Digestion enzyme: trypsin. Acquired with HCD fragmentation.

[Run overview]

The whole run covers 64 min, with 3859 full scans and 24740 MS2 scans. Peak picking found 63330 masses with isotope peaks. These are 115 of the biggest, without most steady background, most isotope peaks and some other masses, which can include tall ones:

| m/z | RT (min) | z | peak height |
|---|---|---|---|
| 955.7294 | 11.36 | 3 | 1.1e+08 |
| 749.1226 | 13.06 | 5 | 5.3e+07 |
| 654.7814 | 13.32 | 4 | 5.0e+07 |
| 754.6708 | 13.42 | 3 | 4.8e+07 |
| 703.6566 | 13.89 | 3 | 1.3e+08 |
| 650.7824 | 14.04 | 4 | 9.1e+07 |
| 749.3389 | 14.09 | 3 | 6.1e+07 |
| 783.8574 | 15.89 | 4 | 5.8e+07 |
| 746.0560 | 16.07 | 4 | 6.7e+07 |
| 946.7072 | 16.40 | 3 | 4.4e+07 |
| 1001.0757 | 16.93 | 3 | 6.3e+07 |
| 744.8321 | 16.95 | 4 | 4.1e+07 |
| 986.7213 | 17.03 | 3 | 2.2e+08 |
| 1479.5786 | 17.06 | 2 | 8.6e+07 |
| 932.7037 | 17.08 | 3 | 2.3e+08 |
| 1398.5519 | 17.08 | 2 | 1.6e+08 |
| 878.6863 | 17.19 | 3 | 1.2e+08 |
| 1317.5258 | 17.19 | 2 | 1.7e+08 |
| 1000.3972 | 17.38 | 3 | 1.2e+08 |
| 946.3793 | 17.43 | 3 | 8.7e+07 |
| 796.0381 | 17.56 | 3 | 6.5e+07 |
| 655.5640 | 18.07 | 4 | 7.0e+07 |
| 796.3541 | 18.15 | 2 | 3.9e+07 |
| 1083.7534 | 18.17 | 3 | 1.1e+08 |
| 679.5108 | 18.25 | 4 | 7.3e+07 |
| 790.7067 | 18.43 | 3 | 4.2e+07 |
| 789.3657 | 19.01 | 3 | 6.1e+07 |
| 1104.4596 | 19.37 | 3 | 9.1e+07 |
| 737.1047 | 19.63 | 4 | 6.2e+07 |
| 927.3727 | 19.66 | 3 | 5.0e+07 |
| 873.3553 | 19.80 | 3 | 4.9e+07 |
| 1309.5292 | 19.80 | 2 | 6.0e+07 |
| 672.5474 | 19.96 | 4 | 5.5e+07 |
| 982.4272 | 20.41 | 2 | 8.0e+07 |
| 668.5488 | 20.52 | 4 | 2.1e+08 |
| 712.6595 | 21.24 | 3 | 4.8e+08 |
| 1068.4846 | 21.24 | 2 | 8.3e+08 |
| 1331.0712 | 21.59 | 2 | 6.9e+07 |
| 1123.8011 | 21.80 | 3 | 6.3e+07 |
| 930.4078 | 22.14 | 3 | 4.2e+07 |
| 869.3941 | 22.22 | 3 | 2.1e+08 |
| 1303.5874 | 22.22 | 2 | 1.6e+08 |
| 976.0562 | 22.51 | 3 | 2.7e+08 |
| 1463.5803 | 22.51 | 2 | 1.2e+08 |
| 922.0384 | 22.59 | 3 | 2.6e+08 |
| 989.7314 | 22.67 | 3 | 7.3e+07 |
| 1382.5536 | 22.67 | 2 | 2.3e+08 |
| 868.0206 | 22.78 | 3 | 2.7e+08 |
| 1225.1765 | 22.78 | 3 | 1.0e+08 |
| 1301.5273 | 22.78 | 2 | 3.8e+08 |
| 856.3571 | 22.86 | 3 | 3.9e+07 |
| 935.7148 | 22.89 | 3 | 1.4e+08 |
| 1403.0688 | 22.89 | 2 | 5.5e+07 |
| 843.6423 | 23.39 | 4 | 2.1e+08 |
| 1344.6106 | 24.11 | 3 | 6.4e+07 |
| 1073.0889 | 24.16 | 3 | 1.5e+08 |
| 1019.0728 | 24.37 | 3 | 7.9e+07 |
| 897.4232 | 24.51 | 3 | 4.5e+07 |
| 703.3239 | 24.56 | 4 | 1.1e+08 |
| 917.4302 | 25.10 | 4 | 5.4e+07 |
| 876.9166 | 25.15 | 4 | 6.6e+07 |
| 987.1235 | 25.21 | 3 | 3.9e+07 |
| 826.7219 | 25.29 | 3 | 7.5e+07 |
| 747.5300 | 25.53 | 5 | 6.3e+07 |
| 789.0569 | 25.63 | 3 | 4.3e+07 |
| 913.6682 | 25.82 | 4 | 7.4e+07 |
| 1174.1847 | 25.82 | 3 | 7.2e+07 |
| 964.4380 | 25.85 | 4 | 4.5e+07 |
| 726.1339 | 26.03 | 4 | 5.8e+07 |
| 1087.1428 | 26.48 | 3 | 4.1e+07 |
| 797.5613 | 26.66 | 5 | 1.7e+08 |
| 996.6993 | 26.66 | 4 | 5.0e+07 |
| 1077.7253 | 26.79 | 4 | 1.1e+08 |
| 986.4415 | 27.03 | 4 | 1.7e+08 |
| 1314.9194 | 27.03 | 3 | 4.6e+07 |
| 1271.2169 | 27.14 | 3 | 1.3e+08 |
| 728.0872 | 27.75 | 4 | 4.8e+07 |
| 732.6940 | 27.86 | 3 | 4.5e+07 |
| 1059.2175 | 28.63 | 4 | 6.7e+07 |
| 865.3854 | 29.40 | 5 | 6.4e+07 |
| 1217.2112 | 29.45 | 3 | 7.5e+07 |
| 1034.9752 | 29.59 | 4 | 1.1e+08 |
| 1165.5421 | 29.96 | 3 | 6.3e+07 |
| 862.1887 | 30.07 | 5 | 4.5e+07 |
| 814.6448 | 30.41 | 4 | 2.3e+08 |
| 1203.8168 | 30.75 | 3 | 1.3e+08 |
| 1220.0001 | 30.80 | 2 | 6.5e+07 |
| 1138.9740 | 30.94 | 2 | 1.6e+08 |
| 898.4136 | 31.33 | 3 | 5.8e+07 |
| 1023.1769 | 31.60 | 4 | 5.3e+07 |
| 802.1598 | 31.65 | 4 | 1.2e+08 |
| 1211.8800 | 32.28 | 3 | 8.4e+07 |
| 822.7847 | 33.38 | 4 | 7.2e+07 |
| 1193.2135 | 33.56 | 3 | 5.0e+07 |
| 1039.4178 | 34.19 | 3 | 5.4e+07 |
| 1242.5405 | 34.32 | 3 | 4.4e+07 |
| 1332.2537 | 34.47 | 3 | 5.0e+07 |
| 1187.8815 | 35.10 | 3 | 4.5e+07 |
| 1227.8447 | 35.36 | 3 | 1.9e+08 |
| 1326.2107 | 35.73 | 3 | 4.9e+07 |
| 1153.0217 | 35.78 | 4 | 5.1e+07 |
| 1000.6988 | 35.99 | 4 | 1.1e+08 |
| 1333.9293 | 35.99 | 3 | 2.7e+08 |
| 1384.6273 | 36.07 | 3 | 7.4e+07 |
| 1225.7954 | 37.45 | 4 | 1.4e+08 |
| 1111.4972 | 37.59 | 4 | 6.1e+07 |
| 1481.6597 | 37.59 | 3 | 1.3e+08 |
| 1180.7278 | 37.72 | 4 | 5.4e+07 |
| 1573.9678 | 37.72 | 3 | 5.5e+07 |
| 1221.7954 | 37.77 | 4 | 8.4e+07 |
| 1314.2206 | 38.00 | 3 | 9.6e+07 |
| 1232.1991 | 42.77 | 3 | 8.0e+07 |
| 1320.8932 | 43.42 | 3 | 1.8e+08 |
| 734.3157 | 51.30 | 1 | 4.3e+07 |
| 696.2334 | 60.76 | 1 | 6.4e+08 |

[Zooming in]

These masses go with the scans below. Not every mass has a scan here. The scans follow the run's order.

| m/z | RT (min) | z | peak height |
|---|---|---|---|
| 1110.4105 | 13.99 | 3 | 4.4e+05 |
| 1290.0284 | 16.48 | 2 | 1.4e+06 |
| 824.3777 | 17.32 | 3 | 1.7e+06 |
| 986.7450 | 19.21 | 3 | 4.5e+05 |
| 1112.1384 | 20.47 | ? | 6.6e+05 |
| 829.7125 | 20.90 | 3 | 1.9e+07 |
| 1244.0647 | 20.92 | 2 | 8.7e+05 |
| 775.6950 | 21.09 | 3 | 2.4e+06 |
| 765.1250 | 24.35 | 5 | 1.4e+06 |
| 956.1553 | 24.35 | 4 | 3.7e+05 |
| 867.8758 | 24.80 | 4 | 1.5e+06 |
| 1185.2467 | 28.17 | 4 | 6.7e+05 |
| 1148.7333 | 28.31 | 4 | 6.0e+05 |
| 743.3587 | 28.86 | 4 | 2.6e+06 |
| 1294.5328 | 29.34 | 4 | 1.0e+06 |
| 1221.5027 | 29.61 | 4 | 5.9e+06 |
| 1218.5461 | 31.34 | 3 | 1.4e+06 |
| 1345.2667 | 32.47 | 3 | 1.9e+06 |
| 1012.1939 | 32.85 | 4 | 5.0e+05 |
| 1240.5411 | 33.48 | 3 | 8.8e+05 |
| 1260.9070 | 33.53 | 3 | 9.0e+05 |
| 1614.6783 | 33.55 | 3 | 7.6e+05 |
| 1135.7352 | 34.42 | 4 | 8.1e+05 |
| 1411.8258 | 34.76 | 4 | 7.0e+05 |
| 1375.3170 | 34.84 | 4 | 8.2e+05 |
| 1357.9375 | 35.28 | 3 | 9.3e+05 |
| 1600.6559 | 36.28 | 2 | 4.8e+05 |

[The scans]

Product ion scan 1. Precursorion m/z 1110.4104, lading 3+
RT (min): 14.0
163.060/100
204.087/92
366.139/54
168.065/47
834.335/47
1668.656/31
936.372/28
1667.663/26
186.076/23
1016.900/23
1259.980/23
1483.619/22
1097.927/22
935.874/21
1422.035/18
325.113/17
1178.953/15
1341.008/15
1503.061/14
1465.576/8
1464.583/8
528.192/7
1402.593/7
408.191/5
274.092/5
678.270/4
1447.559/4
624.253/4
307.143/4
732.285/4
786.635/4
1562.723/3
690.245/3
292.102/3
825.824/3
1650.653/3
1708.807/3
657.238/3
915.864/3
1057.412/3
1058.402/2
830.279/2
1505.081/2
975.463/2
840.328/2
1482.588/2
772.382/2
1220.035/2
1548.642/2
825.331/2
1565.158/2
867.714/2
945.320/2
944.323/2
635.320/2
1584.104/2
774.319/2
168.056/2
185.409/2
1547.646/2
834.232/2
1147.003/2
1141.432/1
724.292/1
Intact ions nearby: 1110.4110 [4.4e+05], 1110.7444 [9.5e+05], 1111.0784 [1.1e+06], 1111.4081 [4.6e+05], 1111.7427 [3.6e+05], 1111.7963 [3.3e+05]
Interpretation: DSC[Carbamidomethyl]ESNHNITC[Carbamidomethyl]K carrying about 1865 Da of N-glycan of unsettled composition
Confidence: 0.90
Also possible: none found
Annotation: ox HexNAc-2H2O = 168.07; ox HexNAc-H2O = 186.08; ox HexNAc = 204.09; y2 = 307.14; ox HexHexNAc = 366.14; y3 = 408.19; ox Hex2HexNAc = 528.19; Y2+++ = 624.25; y5 = 635.32; Y3+++ = 678.27; Y4+++ = 732.29; y6 = 772.38; b7 = 830.28; Y1++ = 834.34; Y2++ = 935.87; Y2++ iso1 = 936.37; b8 = 944.32; b8 iso1 = 945.32; Y3++ = 1016.90; b9 = 1057.41; Y4++ = 1097.93; b10-NH3 = 1141.43; Y5++ = 1178.95; Y0 = 1464.58; Y0 iso1 = 1465.58; Y1 = 1667.66; Y1 iso1 = 1668.66

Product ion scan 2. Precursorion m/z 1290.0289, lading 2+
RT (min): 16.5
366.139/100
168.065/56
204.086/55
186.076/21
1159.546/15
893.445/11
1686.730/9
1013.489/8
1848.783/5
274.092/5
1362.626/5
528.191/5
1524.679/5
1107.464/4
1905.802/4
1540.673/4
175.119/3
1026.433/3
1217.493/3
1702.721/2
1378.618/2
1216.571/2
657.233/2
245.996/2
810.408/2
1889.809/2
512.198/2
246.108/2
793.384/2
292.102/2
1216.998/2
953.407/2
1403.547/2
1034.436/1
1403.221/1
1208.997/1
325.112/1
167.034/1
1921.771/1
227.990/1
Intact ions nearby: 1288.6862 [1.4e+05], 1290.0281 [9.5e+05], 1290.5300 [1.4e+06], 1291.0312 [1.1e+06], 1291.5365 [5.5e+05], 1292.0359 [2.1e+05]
Interpretation: not identified

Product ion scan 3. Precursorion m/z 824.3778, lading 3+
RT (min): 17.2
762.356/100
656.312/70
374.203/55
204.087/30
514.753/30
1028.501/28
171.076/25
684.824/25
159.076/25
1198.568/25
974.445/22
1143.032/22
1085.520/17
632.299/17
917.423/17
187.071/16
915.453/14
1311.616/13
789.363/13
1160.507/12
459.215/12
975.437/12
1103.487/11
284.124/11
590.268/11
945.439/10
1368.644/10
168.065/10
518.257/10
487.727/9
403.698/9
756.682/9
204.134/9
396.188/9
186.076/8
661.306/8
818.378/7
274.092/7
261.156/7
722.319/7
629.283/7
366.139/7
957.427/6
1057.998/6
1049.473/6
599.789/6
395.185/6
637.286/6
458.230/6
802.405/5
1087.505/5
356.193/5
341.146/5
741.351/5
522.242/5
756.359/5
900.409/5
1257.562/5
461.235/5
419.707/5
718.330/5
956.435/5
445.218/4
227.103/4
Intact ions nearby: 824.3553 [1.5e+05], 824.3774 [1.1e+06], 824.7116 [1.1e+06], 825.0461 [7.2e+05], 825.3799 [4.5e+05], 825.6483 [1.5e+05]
Interpretation: GEP[Oxidation]GPQGHAGAQGP[Oxidation]P[Oxidation]GP[Oxidation]P[Oxidation]GINGSP[Oxidation]GGK
Confidence: 0.55
Also possible: GEPGP[Oxidation]QGHAGAQGP[Oxidation]P[Oxidation]GP[Oxidation]P[Oxidation]GINGSP[Oxidation]GGK [0.20]
The peaks do not settle the modification site.
Annotation, taking the likeliest candidate: a2 = 159.08; P[Oxidation]G internal = 171.08; b2 = 187.07; y2 = 204.13; P[Oxidation]P[Oxidation] internal = 227.10; y3 = 261.16; GP[Oxidation]P[Oxidation] internal = 284.12; GP[Oxidation]P[Oxidation]G internal = 341.15; y4-H2O = 356.19; y4 = 374.20; P[Oxidation]GPQ internal = 396.19; y10++ = 458.23; y5 = 461.24; y11++ = 514.75; y6 = 518.26; P[Oxidation]GPQGH internal = 590.27; y13++ = 599.79; y7 = 632.30; b14++ = 637.29; y14++ = 656.31; y15++ = 684.82; b16++ = 722.32; y25+++ = 762.36; y9 = 802.41; p-H2O+++ = 818.38; y10 = 915.45; y21++ = 945.44; b11-H2O = 957.43; b11 = 975.44; y11 = 1028.50; b23++ = 1049.47; y23++ = 1058.00; y12 = 1085.52; b12 = 1103.49; y25++ = 1143.03; b13 = 1160.51; y13 = 1198.57; y14 = 1311.62; y15 = 1368.64

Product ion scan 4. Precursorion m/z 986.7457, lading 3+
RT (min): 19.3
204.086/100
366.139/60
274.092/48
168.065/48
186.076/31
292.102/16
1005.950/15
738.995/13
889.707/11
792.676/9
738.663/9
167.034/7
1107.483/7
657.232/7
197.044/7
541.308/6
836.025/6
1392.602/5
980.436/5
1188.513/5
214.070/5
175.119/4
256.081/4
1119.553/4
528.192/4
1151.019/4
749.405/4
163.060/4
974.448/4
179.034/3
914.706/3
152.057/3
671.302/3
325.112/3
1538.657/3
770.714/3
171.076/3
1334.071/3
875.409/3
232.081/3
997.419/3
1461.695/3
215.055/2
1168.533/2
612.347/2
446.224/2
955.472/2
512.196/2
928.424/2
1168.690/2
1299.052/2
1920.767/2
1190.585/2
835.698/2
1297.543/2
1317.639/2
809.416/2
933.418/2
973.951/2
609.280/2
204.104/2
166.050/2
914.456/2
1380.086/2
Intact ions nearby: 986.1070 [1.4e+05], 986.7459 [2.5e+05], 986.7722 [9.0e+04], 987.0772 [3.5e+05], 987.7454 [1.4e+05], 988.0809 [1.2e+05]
Interpretation: none found

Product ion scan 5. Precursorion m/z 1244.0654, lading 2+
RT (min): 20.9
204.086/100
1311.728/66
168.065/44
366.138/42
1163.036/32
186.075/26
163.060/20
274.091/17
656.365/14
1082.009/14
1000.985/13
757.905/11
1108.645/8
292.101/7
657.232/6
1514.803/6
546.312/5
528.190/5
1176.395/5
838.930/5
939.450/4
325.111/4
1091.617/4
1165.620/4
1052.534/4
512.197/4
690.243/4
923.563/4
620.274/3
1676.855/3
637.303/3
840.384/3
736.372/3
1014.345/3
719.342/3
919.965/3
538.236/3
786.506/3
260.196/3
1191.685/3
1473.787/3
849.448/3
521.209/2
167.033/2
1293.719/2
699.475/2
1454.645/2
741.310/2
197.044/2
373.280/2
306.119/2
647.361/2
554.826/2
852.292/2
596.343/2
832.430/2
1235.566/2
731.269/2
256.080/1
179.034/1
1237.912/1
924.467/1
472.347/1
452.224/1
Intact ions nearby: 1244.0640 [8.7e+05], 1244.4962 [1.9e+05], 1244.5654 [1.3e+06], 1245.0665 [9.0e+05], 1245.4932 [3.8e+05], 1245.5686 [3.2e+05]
Interpretation: ANHSGAVVLLK carrying about 1378 Da of N-glycan of unsettled composition
Confidence: 0.90
Also possible: none found
Annotation: ox HexNAc-2H2O = 168.07; ox HexNAc-H2O = 186.08; ox HexNAc = 204.09; y2 = 260.20; b3-NH3 = 306.12; ox HexHexNAc = 366.14; y3 = 373.28; y4 = 472.35; b6-NH3 = 521.21; ox Hex2HexNAc = 528.19; b6 = 538.24; Y0++ = 554.83; b7-NH3 = 620.27; b7 = 637.30; Y1++ = 656.37; y7 = 699.48; b8-NH3 = 719.34; b8 = 736.37; Y2++ = 757.91; y8 = 786.51; b9-NH3 = 832.43; Y3++ = 838.93; b9 = 849.45; Y4++ = 919.97; y9 = 923.56; Y5++ = 1000.99; Y0 = 1108.65; Y1 = 1311.73; Y2 = 1514.80; Y3 = 1676.86

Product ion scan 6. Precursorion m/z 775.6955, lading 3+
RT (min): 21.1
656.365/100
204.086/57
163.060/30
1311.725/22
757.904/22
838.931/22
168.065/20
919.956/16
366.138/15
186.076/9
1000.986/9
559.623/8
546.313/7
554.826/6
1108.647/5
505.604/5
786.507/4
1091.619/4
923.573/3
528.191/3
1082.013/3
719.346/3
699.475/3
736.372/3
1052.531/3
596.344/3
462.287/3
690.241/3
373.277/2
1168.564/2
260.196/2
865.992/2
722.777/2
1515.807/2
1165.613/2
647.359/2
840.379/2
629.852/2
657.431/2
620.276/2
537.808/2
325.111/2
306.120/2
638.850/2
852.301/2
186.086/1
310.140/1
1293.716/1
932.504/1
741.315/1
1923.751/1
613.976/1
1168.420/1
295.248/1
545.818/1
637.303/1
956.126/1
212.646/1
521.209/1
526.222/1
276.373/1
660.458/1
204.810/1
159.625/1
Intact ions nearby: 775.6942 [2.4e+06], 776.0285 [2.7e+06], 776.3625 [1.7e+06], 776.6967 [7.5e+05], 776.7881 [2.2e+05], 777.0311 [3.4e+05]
Interpretation: AN[Glycan:HexNAc2Hex5]HSGAVVLLK
Confidence: 0.90
Also possible: none found
Annotation: ox HexNAc-2H2O = 168.07; ox HexNAc-H2O = 186.08; b2 = 186.09; ox HexNAc = 204.09; y2 = 260.20; b3-NH3 = 306.12; ox HexHexNAc = 366.14; y3 = 373.28; y9++ = 462.29; Y2+++ = 505.60; b6-NH3 = 521.21; ox Hex2HexNAc = 528.19; Y0++ = 554.83; Y3+++ = 559.62; b7-NH3 = 620.28; b7 = 637.30; Y1++ = 656.37; y7 = 699.48; b8-NH3 = 719.35; b8 = 736.37; Y2++ = 757.90; y8 = 786.51; Y3++ = 838.93; Y4++ = 919.96; y9 = 923.57; Y5++ = 1000.99; Y0 = 1108.65; Y1 = 1311.73

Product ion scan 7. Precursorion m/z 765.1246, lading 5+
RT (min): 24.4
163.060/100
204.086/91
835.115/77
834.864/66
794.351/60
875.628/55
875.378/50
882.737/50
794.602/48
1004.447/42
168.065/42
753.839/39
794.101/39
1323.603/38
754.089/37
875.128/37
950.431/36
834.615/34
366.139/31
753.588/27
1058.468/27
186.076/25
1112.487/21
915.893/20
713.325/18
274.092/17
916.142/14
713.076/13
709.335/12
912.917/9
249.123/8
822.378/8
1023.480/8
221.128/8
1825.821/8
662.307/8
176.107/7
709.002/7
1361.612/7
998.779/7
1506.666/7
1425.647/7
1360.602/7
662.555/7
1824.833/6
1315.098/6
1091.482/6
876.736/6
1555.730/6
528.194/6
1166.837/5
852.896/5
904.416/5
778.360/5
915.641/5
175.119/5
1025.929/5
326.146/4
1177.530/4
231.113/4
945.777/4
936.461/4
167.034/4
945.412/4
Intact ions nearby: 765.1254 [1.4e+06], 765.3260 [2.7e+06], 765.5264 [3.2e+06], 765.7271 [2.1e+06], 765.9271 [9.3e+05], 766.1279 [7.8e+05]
Interpretation: FTFTSHTPGDHQIC[Carbamidomethyl]LHSNSTR with an N-glycan of about 1378 Da, composition not settled
Confidence: 0.90
Also possible: none found
Annotation: ox HexNAc-2H2O = 168.07; y1 = 175.12; ox HexNAc-H2O = 186.08; ox HexNAc = 204.09; a2 = 221.13; b2-H2O = 231.11; b2 = 249.12; TSH internal = 326.15; ox HexHexNAc = 366.14; ox Hex2HexNAc = 528.19; Y1++++ = 662.31; Y1++++ iso1 = 662.56; Y2++++ = 713.08; Y2++++ iso1 = 713.33; Y3++++ = 753.59; y13-H2O++ = 753.84; Y4++++ = 794.10; Y4++++ iso1 = 794.35; Y4++++ iso2 = 794.60; b7 = 822.38; Y5++++ = 834.62; Y5++++ iso1 = 834.86; Y5++++ iso2 = 835.12; y15-H2O++ = 852.90; Y1+++ = 882.74; Y2+++ = 950.43; Y3+++ = 1004.45; Y4+++ = 1058.47; b10 = 1091.48; Y5+++ = 1112.49; Y1++ = 1323.60; y13-H2O = 1506.67

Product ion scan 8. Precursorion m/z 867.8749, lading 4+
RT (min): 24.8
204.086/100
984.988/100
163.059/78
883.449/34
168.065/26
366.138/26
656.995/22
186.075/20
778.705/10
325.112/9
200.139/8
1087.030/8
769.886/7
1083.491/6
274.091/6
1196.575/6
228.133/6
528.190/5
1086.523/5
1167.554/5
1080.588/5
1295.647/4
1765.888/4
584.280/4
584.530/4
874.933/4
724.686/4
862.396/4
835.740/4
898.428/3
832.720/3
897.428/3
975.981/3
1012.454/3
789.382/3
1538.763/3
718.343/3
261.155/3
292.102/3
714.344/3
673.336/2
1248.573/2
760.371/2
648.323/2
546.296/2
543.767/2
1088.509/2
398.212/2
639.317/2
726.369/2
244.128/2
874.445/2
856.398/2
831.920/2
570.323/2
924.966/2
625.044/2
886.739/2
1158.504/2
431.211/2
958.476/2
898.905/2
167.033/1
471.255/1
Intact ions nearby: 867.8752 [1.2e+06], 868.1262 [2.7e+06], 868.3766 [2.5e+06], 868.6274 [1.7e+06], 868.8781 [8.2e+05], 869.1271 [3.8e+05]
Interpretation: NISGVVLADHSGAFHNK carrying about 1703 Da of N-glycan of unsettled composition
Confidence: 0.90
Also possible: none found
Annotation: ox HexNAc-2H2O = 168.07; ox HexNAc-H2O = 186.08; a2 = 200.14; ox HexNAc = 204.09; b2 = 228.13; y2-NH3 = 244.13; y2 = 261.16; ox HexHexNAc = 366.14; y3 = 398.21; b5 = 471.26; ox Hex2HexNAc = 528.19; Y2++++ = 543.77; b6 = 570.32; Y3++++ = 584.28; Y3++++ iso1 = 584.53; y12-H2O++ = 639.32; y12++ = 648.32; Y1+++ = 657.00; y6 = 673.34; Y2+++ = 724.69; y14++ = 726.37; y7 = 760.37; y15++ = 769.89; Y3+++ = 778.71; Y4+++ = 832.72; Y0++ = 883.45; Y5+++ = 886.74; y8 = 897.43; y8 iso1 = 898.43; Y1++ = 984.99; y9 = 1012.45; y10 = 1083.49; Y2++ = 1086.52; Y2++ iso1 = 1087.03; Y3++ = 1167.55; y11 = 1196.58; Y4++ = 1248.57; y12 = 1295.65; y15 = 1538.76; Y0 = 1765.89

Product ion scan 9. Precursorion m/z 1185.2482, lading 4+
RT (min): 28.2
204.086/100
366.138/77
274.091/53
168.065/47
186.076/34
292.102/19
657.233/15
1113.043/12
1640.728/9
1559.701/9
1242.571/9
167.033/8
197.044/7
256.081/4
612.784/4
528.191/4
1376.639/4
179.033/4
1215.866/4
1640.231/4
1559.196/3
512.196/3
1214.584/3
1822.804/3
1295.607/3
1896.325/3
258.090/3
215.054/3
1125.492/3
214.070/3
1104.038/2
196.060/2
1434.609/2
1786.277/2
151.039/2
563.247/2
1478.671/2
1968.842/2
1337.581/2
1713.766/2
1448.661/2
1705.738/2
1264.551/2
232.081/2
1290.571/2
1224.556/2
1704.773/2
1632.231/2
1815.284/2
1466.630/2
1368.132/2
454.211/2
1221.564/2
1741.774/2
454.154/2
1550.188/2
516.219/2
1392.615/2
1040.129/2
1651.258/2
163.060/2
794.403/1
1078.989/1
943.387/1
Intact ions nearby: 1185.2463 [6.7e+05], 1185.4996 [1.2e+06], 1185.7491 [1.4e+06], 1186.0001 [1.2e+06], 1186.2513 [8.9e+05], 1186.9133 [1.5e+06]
Interpretation: unknown

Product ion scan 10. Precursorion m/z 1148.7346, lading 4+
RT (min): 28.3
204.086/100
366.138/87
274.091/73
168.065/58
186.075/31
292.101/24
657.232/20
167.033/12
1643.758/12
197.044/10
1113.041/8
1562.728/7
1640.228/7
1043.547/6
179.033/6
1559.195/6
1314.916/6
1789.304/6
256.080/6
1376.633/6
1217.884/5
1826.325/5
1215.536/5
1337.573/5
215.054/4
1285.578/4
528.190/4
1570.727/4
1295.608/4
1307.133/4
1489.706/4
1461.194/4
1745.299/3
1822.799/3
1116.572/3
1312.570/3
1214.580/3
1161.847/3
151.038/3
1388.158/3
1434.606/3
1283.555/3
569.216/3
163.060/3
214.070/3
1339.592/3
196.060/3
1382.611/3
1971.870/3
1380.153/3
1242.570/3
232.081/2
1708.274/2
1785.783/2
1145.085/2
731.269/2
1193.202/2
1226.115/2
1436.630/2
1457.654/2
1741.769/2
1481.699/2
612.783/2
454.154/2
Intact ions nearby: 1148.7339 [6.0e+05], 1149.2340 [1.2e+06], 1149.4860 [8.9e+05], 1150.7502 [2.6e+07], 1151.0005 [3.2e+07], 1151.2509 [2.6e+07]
Interpretation: not identified

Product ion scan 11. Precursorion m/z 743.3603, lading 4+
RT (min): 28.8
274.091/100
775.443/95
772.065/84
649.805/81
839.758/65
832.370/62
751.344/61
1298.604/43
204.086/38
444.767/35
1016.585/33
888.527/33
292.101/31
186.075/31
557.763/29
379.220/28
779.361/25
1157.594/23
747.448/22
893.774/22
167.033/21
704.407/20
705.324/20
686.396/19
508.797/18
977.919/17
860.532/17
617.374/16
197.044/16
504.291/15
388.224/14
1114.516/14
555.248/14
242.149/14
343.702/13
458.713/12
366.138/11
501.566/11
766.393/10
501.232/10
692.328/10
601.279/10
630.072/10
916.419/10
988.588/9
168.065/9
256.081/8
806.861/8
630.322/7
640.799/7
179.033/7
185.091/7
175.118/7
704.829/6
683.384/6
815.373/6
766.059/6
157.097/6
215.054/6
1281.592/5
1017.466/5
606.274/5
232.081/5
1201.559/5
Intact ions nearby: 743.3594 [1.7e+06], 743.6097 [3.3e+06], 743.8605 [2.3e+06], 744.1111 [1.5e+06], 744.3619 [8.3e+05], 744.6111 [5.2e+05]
Interpretation: RTFVLSALQPSPTHSSSNTQR, carrying O-linked sugar of composition HexNAc1Hex1NeuAc1 (+656.228 Da) at an undetermined site
Confidence: 0.90
Also possible: none found
Annotation: PS-CO internal = 157.10; ox HexNAc-2H2O = 168.07; y1 = 175.12; PS internal = 185.09; ox HexNAc-H2O = 186.08; ox HexNAc = 204.09; LQ internal = 242.15; ox NeuAc-H2O = 274.09; ox NeuAc = 292.10; b6-H2O++ = 343.70; ox HexHexNAc = 366.14; b7-H2O++ = 379.22; b7++ = 388.22; b8++ = 444.77; y8++ = 458.71; b4 = 504.29; b9++ = 508.80; y10++ = 557.76; y11++ = 601.28; b5 = 617.37; Y1++++ = 630.07; Y1++++ iso1 = 630.32; y12-H2O++ = 640.80; y12++ = 649.81; b6-H2O = 686.40; y6 = 692.33; b6 = 704.41; y13-H2O++ = 704.83; y13-NH3++ = 705.32; a7 = 747.45; Y0+++ = 772.07; b7 = 775.44; y7 = 779.36; Y1+++ = 839.76; a8 = 860.53; b8 = 888.53; y8 = 916.42; a9 = 988.59; b9 = 1016.59; y9 = 1017.47; y10 = 1114.52; Y0++ = 1157.59; y11 = 1201.56; y12 = 1298.60

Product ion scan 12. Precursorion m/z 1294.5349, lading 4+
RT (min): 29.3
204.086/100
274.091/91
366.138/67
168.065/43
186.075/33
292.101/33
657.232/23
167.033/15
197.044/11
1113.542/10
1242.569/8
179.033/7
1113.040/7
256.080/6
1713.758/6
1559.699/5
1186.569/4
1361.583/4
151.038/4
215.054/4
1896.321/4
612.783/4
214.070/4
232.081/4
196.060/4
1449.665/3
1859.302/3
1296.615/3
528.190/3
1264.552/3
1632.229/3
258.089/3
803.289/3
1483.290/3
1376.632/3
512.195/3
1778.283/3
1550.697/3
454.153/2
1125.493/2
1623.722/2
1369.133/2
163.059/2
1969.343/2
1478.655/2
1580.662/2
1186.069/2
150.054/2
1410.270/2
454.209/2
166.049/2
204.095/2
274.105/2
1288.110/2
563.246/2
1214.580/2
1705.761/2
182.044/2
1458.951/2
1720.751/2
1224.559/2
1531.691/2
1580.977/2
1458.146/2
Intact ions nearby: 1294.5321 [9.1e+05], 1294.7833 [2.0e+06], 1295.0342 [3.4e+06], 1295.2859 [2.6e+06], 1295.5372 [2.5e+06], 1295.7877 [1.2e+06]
Interpretation: none found

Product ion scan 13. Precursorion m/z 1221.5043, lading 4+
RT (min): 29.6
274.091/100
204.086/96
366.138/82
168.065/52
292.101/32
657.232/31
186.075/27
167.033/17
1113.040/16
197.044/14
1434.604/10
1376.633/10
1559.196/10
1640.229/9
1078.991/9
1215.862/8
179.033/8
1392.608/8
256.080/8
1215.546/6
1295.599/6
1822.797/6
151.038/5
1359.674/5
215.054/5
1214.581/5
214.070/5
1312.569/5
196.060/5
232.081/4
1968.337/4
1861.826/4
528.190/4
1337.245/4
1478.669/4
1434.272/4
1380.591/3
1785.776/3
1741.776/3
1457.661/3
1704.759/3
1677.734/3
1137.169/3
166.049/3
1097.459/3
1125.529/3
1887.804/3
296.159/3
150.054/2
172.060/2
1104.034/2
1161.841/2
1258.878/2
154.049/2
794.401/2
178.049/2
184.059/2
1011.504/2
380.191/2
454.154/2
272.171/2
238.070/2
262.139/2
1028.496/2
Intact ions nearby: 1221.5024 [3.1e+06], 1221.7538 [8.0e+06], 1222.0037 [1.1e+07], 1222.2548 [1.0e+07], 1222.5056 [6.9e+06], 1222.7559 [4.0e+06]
Interpretation: no peptide assigned

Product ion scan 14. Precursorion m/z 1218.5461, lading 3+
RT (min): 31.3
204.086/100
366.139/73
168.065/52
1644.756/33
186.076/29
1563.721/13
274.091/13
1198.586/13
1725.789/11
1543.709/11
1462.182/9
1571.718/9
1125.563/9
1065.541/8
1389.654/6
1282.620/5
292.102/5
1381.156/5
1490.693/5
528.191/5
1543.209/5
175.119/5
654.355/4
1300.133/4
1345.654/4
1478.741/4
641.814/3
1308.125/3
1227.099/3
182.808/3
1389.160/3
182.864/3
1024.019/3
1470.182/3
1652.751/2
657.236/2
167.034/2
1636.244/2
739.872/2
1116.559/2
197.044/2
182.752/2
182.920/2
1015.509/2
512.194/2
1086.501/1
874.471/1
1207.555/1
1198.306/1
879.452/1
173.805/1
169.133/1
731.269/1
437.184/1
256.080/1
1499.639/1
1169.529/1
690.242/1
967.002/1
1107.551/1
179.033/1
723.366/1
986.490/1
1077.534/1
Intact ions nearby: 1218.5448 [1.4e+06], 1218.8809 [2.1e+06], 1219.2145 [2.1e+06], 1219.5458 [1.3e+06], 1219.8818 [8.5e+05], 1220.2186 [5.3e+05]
Interpretation: NTSAASTAQLVEATEELRR carrying about 1607 Da of N-glycan of unsettled composition
Confidence: 0.90
Also possible: none found
Annotation: ox HexNAc-2H2O = 168.07; y1 = 175.12; ox HexNAc-H2O = 186.08; ox HexNAc = 204.09; ox HexHexNAc = 366.14; ox HexHexNAcFuc = 512.19; ox Hex2HexNAc = 528.19; y7 = 874.47; y18++ = 967.00; y8-NH3 = 986.49; Y0++ = 1024.02; Y1++ = 1125.56; Y1+Fuc++ = 1198.59; Y2++ = 1227.10; Y2+Fuc++ = 1300.13; Y3++ = 1308.13; b14 = 1345.65; Y4++ = 1389.16; Y4++ iso1 = 1389.65; Y5++ = 1470.18

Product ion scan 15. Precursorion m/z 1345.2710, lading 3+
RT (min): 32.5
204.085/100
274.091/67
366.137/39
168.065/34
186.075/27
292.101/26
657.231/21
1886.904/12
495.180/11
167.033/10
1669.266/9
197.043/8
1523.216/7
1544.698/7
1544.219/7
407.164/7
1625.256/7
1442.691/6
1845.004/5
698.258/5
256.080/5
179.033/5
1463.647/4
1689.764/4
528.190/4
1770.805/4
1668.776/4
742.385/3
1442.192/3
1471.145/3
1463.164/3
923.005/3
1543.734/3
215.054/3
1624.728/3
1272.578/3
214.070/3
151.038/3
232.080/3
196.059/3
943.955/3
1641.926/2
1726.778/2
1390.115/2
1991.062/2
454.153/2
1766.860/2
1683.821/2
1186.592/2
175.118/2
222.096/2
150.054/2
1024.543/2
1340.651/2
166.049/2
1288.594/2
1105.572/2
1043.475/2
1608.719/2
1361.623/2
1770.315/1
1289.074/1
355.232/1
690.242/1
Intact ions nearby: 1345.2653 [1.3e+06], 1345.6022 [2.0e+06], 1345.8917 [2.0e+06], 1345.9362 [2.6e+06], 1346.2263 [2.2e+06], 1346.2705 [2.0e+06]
Interpretation: unknown

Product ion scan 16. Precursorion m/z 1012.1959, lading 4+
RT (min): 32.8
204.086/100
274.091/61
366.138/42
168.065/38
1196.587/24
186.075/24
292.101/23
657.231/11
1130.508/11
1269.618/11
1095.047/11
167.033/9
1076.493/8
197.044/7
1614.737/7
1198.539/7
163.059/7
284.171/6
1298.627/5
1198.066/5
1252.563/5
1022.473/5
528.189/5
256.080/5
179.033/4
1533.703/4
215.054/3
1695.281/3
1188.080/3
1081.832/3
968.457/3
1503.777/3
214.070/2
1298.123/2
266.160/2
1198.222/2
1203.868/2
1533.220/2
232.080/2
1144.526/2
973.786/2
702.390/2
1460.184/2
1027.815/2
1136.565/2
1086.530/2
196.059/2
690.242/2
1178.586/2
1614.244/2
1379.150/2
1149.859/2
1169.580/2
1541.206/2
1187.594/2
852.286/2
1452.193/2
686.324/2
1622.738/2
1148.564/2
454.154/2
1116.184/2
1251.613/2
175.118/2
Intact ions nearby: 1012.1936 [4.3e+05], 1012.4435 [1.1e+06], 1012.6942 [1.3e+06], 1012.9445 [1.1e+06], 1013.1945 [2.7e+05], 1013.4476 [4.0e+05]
Interpretation: unidentified

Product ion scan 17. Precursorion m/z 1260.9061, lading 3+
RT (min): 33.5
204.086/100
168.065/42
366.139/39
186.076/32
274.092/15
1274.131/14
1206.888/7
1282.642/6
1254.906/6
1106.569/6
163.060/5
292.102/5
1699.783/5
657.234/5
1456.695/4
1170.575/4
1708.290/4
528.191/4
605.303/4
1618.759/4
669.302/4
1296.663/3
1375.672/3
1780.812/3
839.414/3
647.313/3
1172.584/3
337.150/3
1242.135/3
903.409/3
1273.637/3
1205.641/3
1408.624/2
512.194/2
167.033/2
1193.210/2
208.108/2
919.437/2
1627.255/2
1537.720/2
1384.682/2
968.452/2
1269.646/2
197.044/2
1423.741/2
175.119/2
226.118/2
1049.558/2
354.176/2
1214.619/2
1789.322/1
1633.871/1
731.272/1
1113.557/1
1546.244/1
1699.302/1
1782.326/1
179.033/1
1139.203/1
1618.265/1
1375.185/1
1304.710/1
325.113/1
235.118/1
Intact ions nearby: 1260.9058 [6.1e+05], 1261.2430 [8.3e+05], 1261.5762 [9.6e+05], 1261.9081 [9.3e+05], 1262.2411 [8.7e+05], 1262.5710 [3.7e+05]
Interpretation: QPQPNVSELVVGPLPHPSYM[Oxidation]R carrying about 1420 Da of N-glycan of unsettled composition
Confidence: 0.90
Also possible: none found
Annotation: ox HexNAc-2H2O = 168.07; y1 = 175.12; ox HexNAc-H2O = 186.08; ox HexNAc = 204.09; b2-H2O = 208.11; b2 = 226.12; PH internal = 235.12; b3-NH3 = 337.15; b3 = 354.18; ox HexHexNAc = 366.14; ox Hex2HexNAc = 528.19; y5-CH4SO = 605.30; b6-NH3 = 647.31; y5 = 669.30; y7-CH4SO = 839.41; y7 = 903.41; y9-CH4SO = 1049.56; y10-CH4SO = 1106.57; y9 = 1113.56; y10 = 1170.58; y11-CH4SO = 1205.64; y11 = 1269.65; Y1++ = 1282.64; y12-CH4SO = 1304.71; Y4++ = 1546.24; Y5++ = 1627.26; y15-CH4SO = 1633.87

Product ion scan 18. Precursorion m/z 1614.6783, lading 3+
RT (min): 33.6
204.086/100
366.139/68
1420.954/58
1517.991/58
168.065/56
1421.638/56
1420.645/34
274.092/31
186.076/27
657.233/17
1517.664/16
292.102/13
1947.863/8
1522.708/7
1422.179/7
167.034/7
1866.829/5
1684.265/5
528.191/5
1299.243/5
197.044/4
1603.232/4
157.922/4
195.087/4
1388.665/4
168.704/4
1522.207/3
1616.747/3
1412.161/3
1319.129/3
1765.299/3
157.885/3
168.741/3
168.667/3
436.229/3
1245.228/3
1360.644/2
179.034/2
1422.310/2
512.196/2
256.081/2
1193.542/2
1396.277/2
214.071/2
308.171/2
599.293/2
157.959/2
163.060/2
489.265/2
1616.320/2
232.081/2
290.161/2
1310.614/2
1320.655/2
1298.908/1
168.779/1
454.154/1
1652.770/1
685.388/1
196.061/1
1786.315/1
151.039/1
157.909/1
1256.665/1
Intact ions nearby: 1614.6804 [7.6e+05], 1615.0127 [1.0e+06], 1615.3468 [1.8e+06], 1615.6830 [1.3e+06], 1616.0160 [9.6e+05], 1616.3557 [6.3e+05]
Interpretation: HGIQYFNNNTQHSSLFM[Oxidation]LNEVK, glycosylated (about 2205 Da of glycan, composition uncertain)
Confidence: 0.90
Also possible: none found
Annotation: ox HexNAc-2H2O = 168.07; ox HexNAc-H2O = 186.08; b2 = 195.09; ox HexNAc = 204.09; ox NeuAc-H2O = 274.09; b3-H2O = 290.16; ox NeuAc = 292.10; b3 = 308.17; ox HexHexNAc = 366.14; b4 = 436.23; y4 = 489.27; ox Hex2HexNAc = 528.19; b5 = 599.29; ox HexHexNAcNeuAc = 657.23; y6-CH4SO = 685.39; y11-CH4SO = 1256.67; Y0++ = 1319.13; y11 = 1320.66; Y2++ = 1522.21; Y2++ iso1 = 1522.71; Y3++ = 1603.23; Y4++ = 1684.27

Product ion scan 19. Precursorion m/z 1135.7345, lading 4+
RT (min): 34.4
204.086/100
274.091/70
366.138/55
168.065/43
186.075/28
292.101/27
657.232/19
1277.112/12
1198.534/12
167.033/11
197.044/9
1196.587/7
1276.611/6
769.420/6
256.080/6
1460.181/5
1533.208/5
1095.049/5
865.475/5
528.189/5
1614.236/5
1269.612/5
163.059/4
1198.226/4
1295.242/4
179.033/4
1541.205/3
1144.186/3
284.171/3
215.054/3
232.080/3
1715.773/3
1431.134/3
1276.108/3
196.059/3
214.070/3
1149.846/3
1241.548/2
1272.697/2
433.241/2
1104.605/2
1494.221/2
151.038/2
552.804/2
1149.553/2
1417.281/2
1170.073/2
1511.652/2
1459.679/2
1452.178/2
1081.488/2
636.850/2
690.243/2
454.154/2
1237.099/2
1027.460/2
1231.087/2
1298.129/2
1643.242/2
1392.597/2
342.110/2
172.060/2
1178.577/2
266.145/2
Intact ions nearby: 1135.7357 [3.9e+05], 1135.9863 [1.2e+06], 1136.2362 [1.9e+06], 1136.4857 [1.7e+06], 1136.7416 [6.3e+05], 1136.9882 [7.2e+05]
Interpretation: unidentified

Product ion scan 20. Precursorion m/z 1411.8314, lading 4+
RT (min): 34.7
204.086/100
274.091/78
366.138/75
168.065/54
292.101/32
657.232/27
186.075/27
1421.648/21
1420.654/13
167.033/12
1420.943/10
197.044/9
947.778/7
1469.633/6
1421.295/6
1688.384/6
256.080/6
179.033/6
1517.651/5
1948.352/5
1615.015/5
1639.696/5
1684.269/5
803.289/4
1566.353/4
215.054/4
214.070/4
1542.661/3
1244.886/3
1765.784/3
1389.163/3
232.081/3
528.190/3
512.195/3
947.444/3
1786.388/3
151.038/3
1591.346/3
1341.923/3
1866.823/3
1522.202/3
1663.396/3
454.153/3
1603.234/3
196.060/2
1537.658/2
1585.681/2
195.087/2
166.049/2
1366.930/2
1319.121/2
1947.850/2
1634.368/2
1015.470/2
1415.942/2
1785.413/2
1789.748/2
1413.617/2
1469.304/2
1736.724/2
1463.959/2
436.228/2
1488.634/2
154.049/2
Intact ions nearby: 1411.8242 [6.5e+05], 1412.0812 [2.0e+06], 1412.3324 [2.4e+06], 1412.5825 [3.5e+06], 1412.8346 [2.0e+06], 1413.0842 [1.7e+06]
Interpretation: not identified

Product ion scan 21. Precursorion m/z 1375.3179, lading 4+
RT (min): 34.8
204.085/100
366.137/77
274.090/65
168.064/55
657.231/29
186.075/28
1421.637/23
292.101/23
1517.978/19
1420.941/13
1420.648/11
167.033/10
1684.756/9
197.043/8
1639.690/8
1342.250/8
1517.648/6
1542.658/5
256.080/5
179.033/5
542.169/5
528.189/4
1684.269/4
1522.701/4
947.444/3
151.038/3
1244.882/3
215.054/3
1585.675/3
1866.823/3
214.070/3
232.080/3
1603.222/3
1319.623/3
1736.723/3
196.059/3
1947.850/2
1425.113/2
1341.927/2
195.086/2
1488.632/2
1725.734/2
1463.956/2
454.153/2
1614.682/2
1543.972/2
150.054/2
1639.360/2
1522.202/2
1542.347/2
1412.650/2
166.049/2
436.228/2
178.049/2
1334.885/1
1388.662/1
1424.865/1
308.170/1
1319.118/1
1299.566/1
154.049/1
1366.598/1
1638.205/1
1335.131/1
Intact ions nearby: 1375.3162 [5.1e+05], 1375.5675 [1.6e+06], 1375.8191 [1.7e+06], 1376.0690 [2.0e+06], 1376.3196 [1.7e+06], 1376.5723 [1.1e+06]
Interpretation: unknown

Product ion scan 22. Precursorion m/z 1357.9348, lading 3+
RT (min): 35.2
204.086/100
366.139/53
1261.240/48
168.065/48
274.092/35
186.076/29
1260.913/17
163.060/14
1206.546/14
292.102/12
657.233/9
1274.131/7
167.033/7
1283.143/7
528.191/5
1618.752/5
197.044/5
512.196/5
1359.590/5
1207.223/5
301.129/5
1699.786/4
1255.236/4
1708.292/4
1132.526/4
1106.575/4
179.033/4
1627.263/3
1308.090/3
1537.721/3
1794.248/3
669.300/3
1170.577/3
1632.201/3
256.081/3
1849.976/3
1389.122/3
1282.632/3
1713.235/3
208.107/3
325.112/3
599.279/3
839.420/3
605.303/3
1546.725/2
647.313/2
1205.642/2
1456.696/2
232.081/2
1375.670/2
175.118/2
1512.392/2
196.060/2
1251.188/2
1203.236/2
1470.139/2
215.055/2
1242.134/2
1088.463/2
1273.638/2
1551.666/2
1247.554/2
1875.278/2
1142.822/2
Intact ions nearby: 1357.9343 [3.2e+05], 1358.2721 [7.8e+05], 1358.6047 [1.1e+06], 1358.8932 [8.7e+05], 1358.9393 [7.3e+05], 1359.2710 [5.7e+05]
Interpretation: unassigned

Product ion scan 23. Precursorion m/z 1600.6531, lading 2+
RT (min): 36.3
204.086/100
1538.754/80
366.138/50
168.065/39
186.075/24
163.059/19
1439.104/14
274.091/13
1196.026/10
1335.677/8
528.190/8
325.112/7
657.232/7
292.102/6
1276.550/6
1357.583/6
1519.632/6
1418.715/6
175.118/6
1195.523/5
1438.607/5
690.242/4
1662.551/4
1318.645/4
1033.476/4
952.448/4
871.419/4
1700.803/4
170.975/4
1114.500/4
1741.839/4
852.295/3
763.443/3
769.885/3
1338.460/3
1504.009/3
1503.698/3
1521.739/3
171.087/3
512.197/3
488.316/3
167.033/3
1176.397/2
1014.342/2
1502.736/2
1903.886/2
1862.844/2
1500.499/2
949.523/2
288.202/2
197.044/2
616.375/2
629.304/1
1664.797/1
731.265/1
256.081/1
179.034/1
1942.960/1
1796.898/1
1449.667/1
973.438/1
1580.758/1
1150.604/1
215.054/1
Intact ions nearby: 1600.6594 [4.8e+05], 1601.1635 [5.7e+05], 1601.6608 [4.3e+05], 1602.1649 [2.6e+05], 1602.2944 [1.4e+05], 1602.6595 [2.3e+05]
Interpretation: ANNSWFQSILR carrying about 1865 Da of N-glycan of unsettled composition
Confidence: 0.90
Also possible: none found
Annotation: ox HexNAc-2H2O = 168.07; y1 = 175.12; ox HexNAc-H2O = 186.08; ox HexNAc = 204.09; y2 = 288.20; ox HexHexNAc = 366.14; y4 = 488.32; ox Hex2HexNAc = 528.19; y5 = 616.38; y6 = 763.44; Y1++ = 769.89; Y2++ = 871.42; y7 = 949.52; Y3++ = 952.45; Y4++ = 1033.48; Y5++ = 1114.50; y9 = 1150.60; Y0 = 1335.68; Y1 = 1538.75; Y2 = 1741.84; Y3 = 1903.89

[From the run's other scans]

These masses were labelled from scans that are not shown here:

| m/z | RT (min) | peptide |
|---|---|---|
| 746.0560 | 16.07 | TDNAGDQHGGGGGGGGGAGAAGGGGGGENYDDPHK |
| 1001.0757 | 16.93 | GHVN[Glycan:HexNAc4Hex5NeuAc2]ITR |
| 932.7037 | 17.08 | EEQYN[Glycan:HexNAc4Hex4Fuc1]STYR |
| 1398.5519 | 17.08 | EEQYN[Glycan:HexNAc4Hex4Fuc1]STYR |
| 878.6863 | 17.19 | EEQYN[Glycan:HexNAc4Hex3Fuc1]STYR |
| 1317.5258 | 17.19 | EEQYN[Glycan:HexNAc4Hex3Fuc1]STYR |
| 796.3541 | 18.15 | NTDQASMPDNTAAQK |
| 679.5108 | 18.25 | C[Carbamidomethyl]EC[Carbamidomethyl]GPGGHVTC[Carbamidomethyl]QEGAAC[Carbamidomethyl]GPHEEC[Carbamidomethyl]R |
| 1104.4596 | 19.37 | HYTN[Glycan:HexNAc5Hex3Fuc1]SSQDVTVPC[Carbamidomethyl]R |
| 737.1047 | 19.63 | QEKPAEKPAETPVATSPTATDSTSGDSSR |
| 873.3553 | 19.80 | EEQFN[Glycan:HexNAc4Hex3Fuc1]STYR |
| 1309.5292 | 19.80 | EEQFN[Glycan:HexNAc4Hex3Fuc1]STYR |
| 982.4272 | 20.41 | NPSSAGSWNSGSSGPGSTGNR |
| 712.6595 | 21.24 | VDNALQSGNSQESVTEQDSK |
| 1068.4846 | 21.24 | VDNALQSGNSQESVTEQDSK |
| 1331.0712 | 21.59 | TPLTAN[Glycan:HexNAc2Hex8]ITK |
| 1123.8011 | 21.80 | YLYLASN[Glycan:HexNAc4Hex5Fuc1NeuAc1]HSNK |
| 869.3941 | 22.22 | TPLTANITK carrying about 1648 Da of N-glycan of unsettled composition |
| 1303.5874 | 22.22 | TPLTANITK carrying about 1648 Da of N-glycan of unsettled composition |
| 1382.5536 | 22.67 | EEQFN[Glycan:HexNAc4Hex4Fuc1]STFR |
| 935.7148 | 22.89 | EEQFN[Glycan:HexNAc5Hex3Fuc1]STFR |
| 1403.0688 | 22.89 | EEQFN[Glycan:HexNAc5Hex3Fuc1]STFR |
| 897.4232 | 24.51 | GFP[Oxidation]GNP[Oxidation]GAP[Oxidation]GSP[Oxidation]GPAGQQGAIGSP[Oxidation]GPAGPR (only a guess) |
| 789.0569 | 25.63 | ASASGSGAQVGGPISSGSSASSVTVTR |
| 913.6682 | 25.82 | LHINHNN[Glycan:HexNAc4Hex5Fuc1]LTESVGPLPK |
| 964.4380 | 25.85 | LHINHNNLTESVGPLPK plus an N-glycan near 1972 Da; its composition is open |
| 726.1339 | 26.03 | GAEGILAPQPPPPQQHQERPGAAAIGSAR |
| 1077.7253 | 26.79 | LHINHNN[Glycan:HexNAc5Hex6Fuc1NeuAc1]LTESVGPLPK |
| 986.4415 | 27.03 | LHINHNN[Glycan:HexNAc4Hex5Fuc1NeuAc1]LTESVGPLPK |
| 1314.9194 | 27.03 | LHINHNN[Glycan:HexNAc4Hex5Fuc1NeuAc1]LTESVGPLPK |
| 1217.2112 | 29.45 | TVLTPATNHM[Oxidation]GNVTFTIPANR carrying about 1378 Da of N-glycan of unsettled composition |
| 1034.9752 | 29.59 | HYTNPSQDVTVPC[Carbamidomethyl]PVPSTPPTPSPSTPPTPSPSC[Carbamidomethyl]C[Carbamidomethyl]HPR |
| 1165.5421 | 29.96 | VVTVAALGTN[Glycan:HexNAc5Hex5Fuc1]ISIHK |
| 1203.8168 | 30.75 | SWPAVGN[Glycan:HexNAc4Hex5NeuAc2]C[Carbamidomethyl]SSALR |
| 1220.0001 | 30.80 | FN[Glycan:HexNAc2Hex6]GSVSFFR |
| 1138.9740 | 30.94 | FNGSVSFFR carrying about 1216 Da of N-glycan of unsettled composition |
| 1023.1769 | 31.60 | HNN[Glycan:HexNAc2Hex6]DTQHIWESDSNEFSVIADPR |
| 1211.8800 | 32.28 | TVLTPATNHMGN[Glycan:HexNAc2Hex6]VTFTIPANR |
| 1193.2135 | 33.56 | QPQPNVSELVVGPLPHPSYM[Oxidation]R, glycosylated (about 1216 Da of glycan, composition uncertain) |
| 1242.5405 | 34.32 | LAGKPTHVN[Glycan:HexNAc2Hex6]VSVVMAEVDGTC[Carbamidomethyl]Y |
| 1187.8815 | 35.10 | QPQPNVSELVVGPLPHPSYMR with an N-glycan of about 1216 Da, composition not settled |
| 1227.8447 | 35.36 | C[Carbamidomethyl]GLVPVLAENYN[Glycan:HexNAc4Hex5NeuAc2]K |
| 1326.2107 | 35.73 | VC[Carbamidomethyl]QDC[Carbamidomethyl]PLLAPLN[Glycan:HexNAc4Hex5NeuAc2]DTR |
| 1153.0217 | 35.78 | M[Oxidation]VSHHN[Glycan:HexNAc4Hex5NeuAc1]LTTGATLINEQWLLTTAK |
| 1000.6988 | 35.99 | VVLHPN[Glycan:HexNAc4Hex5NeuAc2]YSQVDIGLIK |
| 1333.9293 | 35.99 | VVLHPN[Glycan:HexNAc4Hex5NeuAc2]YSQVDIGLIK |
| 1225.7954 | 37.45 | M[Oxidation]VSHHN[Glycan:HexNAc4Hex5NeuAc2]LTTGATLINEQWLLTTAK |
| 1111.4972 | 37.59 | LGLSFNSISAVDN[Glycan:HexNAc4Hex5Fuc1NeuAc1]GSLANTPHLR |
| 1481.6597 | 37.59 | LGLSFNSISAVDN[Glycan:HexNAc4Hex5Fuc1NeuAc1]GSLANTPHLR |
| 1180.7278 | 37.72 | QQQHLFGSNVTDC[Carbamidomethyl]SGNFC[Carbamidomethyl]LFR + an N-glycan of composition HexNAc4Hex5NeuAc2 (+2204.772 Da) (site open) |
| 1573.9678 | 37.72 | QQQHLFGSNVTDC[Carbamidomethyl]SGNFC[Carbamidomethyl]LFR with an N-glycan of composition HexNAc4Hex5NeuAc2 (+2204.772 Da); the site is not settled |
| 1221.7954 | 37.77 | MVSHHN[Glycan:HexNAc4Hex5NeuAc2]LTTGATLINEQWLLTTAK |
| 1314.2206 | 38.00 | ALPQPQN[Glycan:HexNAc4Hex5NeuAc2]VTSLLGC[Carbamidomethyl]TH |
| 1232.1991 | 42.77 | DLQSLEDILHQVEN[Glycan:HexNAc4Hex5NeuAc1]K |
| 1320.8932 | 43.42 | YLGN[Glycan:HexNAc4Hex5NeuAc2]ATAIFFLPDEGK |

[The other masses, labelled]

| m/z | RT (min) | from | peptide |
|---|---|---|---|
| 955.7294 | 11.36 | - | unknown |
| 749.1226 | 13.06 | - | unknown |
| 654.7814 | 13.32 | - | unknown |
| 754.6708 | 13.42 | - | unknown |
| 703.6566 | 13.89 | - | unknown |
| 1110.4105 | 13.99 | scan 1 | DSC[Carbamidomethyl]ESNHNITC[Carbamidomethyl]K with an N-glycan of about 1865 Da, composition not settled |
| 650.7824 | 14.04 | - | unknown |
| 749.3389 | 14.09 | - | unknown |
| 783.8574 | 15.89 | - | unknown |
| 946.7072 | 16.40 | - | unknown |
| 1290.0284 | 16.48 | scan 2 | unknown |
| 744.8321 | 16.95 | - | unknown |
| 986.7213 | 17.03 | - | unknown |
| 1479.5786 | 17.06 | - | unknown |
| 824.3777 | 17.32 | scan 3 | GEP[Oxidation]GPQGHAGAQGP[Oxidation]P[Oxidation]GP[Oxidation]P[Oxidation]GINGSP[Oxidation]GGK (uncertain) |
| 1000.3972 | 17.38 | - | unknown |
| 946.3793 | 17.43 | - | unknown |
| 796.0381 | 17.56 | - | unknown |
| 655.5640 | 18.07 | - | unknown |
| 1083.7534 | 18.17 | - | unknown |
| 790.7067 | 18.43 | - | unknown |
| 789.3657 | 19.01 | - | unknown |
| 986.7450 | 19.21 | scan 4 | unknown |
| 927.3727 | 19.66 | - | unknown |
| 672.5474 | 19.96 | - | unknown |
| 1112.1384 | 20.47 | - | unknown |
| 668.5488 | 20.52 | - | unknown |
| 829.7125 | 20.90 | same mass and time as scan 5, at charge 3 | ANHSGAVVLLK, glycosylated (about 1378 Da of glycan, composition uncertain) |
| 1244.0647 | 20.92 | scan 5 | ANHSGAVVLLK carrying about 1378 Da of N-glycan of unsettled composition |
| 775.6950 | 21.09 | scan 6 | AN[Glycan:HexNAc2Hex5]HSGAVVLLK |
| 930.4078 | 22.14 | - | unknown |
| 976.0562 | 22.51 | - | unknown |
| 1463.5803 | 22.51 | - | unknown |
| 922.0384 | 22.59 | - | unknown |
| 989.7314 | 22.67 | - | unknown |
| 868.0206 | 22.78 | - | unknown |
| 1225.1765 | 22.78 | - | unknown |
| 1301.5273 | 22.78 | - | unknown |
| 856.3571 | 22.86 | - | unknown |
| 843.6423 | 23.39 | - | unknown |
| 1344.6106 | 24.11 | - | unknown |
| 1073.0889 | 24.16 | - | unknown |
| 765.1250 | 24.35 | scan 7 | FTFTSHTPGDHQIC[Carbamidomethyl]LHSNSTR plus an N-glycan near 1378 Da; its composition is open |
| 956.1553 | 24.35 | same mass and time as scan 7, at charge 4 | FTFTSHTPGDHQIC[Carbamidomethyl]LHSNSTR carrying about 1378 Da of N-glycan of unsettled composition |
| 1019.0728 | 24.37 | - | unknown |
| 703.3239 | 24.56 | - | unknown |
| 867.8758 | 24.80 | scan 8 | NISGVVLADHSGAFHNK, glycosylated (about 1703 Da of glycan, composition uncertain) |
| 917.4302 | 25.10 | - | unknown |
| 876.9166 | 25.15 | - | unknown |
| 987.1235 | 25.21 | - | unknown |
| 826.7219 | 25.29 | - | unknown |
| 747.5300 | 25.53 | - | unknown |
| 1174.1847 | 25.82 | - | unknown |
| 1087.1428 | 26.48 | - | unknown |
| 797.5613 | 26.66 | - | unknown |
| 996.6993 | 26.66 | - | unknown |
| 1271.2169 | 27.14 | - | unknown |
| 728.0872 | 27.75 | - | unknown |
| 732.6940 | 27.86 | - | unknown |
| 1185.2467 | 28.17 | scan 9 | unknown |
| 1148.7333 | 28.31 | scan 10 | unknown |
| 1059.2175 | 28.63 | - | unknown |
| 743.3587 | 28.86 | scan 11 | RTFVLSALQPSPTHSSSNTQR with O-linked sugar of composition HexNAc1Hex1NeuAc1 (+656.228 Da); the site is not settled |
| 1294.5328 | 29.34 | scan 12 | unknown |
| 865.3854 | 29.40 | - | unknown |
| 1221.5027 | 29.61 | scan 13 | unknown |
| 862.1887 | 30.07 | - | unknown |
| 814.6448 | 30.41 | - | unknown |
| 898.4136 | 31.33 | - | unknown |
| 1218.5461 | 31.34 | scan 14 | NTSAASTAQLVEATEELRR carrying about 1607 Da of N-glycan of unsettled composition |
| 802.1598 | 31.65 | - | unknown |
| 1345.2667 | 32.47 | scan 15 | unknown |
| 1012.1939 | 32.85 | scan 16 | unknown |
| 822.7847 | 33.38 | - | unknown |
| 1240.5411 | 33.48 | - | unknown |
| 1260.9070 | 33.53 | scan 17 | QPQPNVSELVVGPLPHPSYM[Oxidation]R plus an N-glycan near 1420 Da; its composition is open |
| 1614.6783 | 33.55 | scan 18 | HGIQYFNNNTQHSSLFM[Oxidation]LNEVK, glycosylated (about 2205 Da of glycan, composition uncertain) |
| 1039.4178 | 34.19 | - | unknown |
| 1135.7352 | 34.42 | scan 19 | unknown |
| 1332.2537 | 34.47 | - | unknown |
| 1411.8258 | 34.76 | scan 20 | unknown |
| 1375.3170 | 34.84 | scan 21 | unknown |
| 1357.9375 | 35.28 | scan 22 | unknown |
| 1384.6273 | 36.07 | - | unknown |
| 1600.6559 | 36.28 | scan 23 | ANNSWFQSILR carrying about 1865 Da of N-glycan of unsettled composition |
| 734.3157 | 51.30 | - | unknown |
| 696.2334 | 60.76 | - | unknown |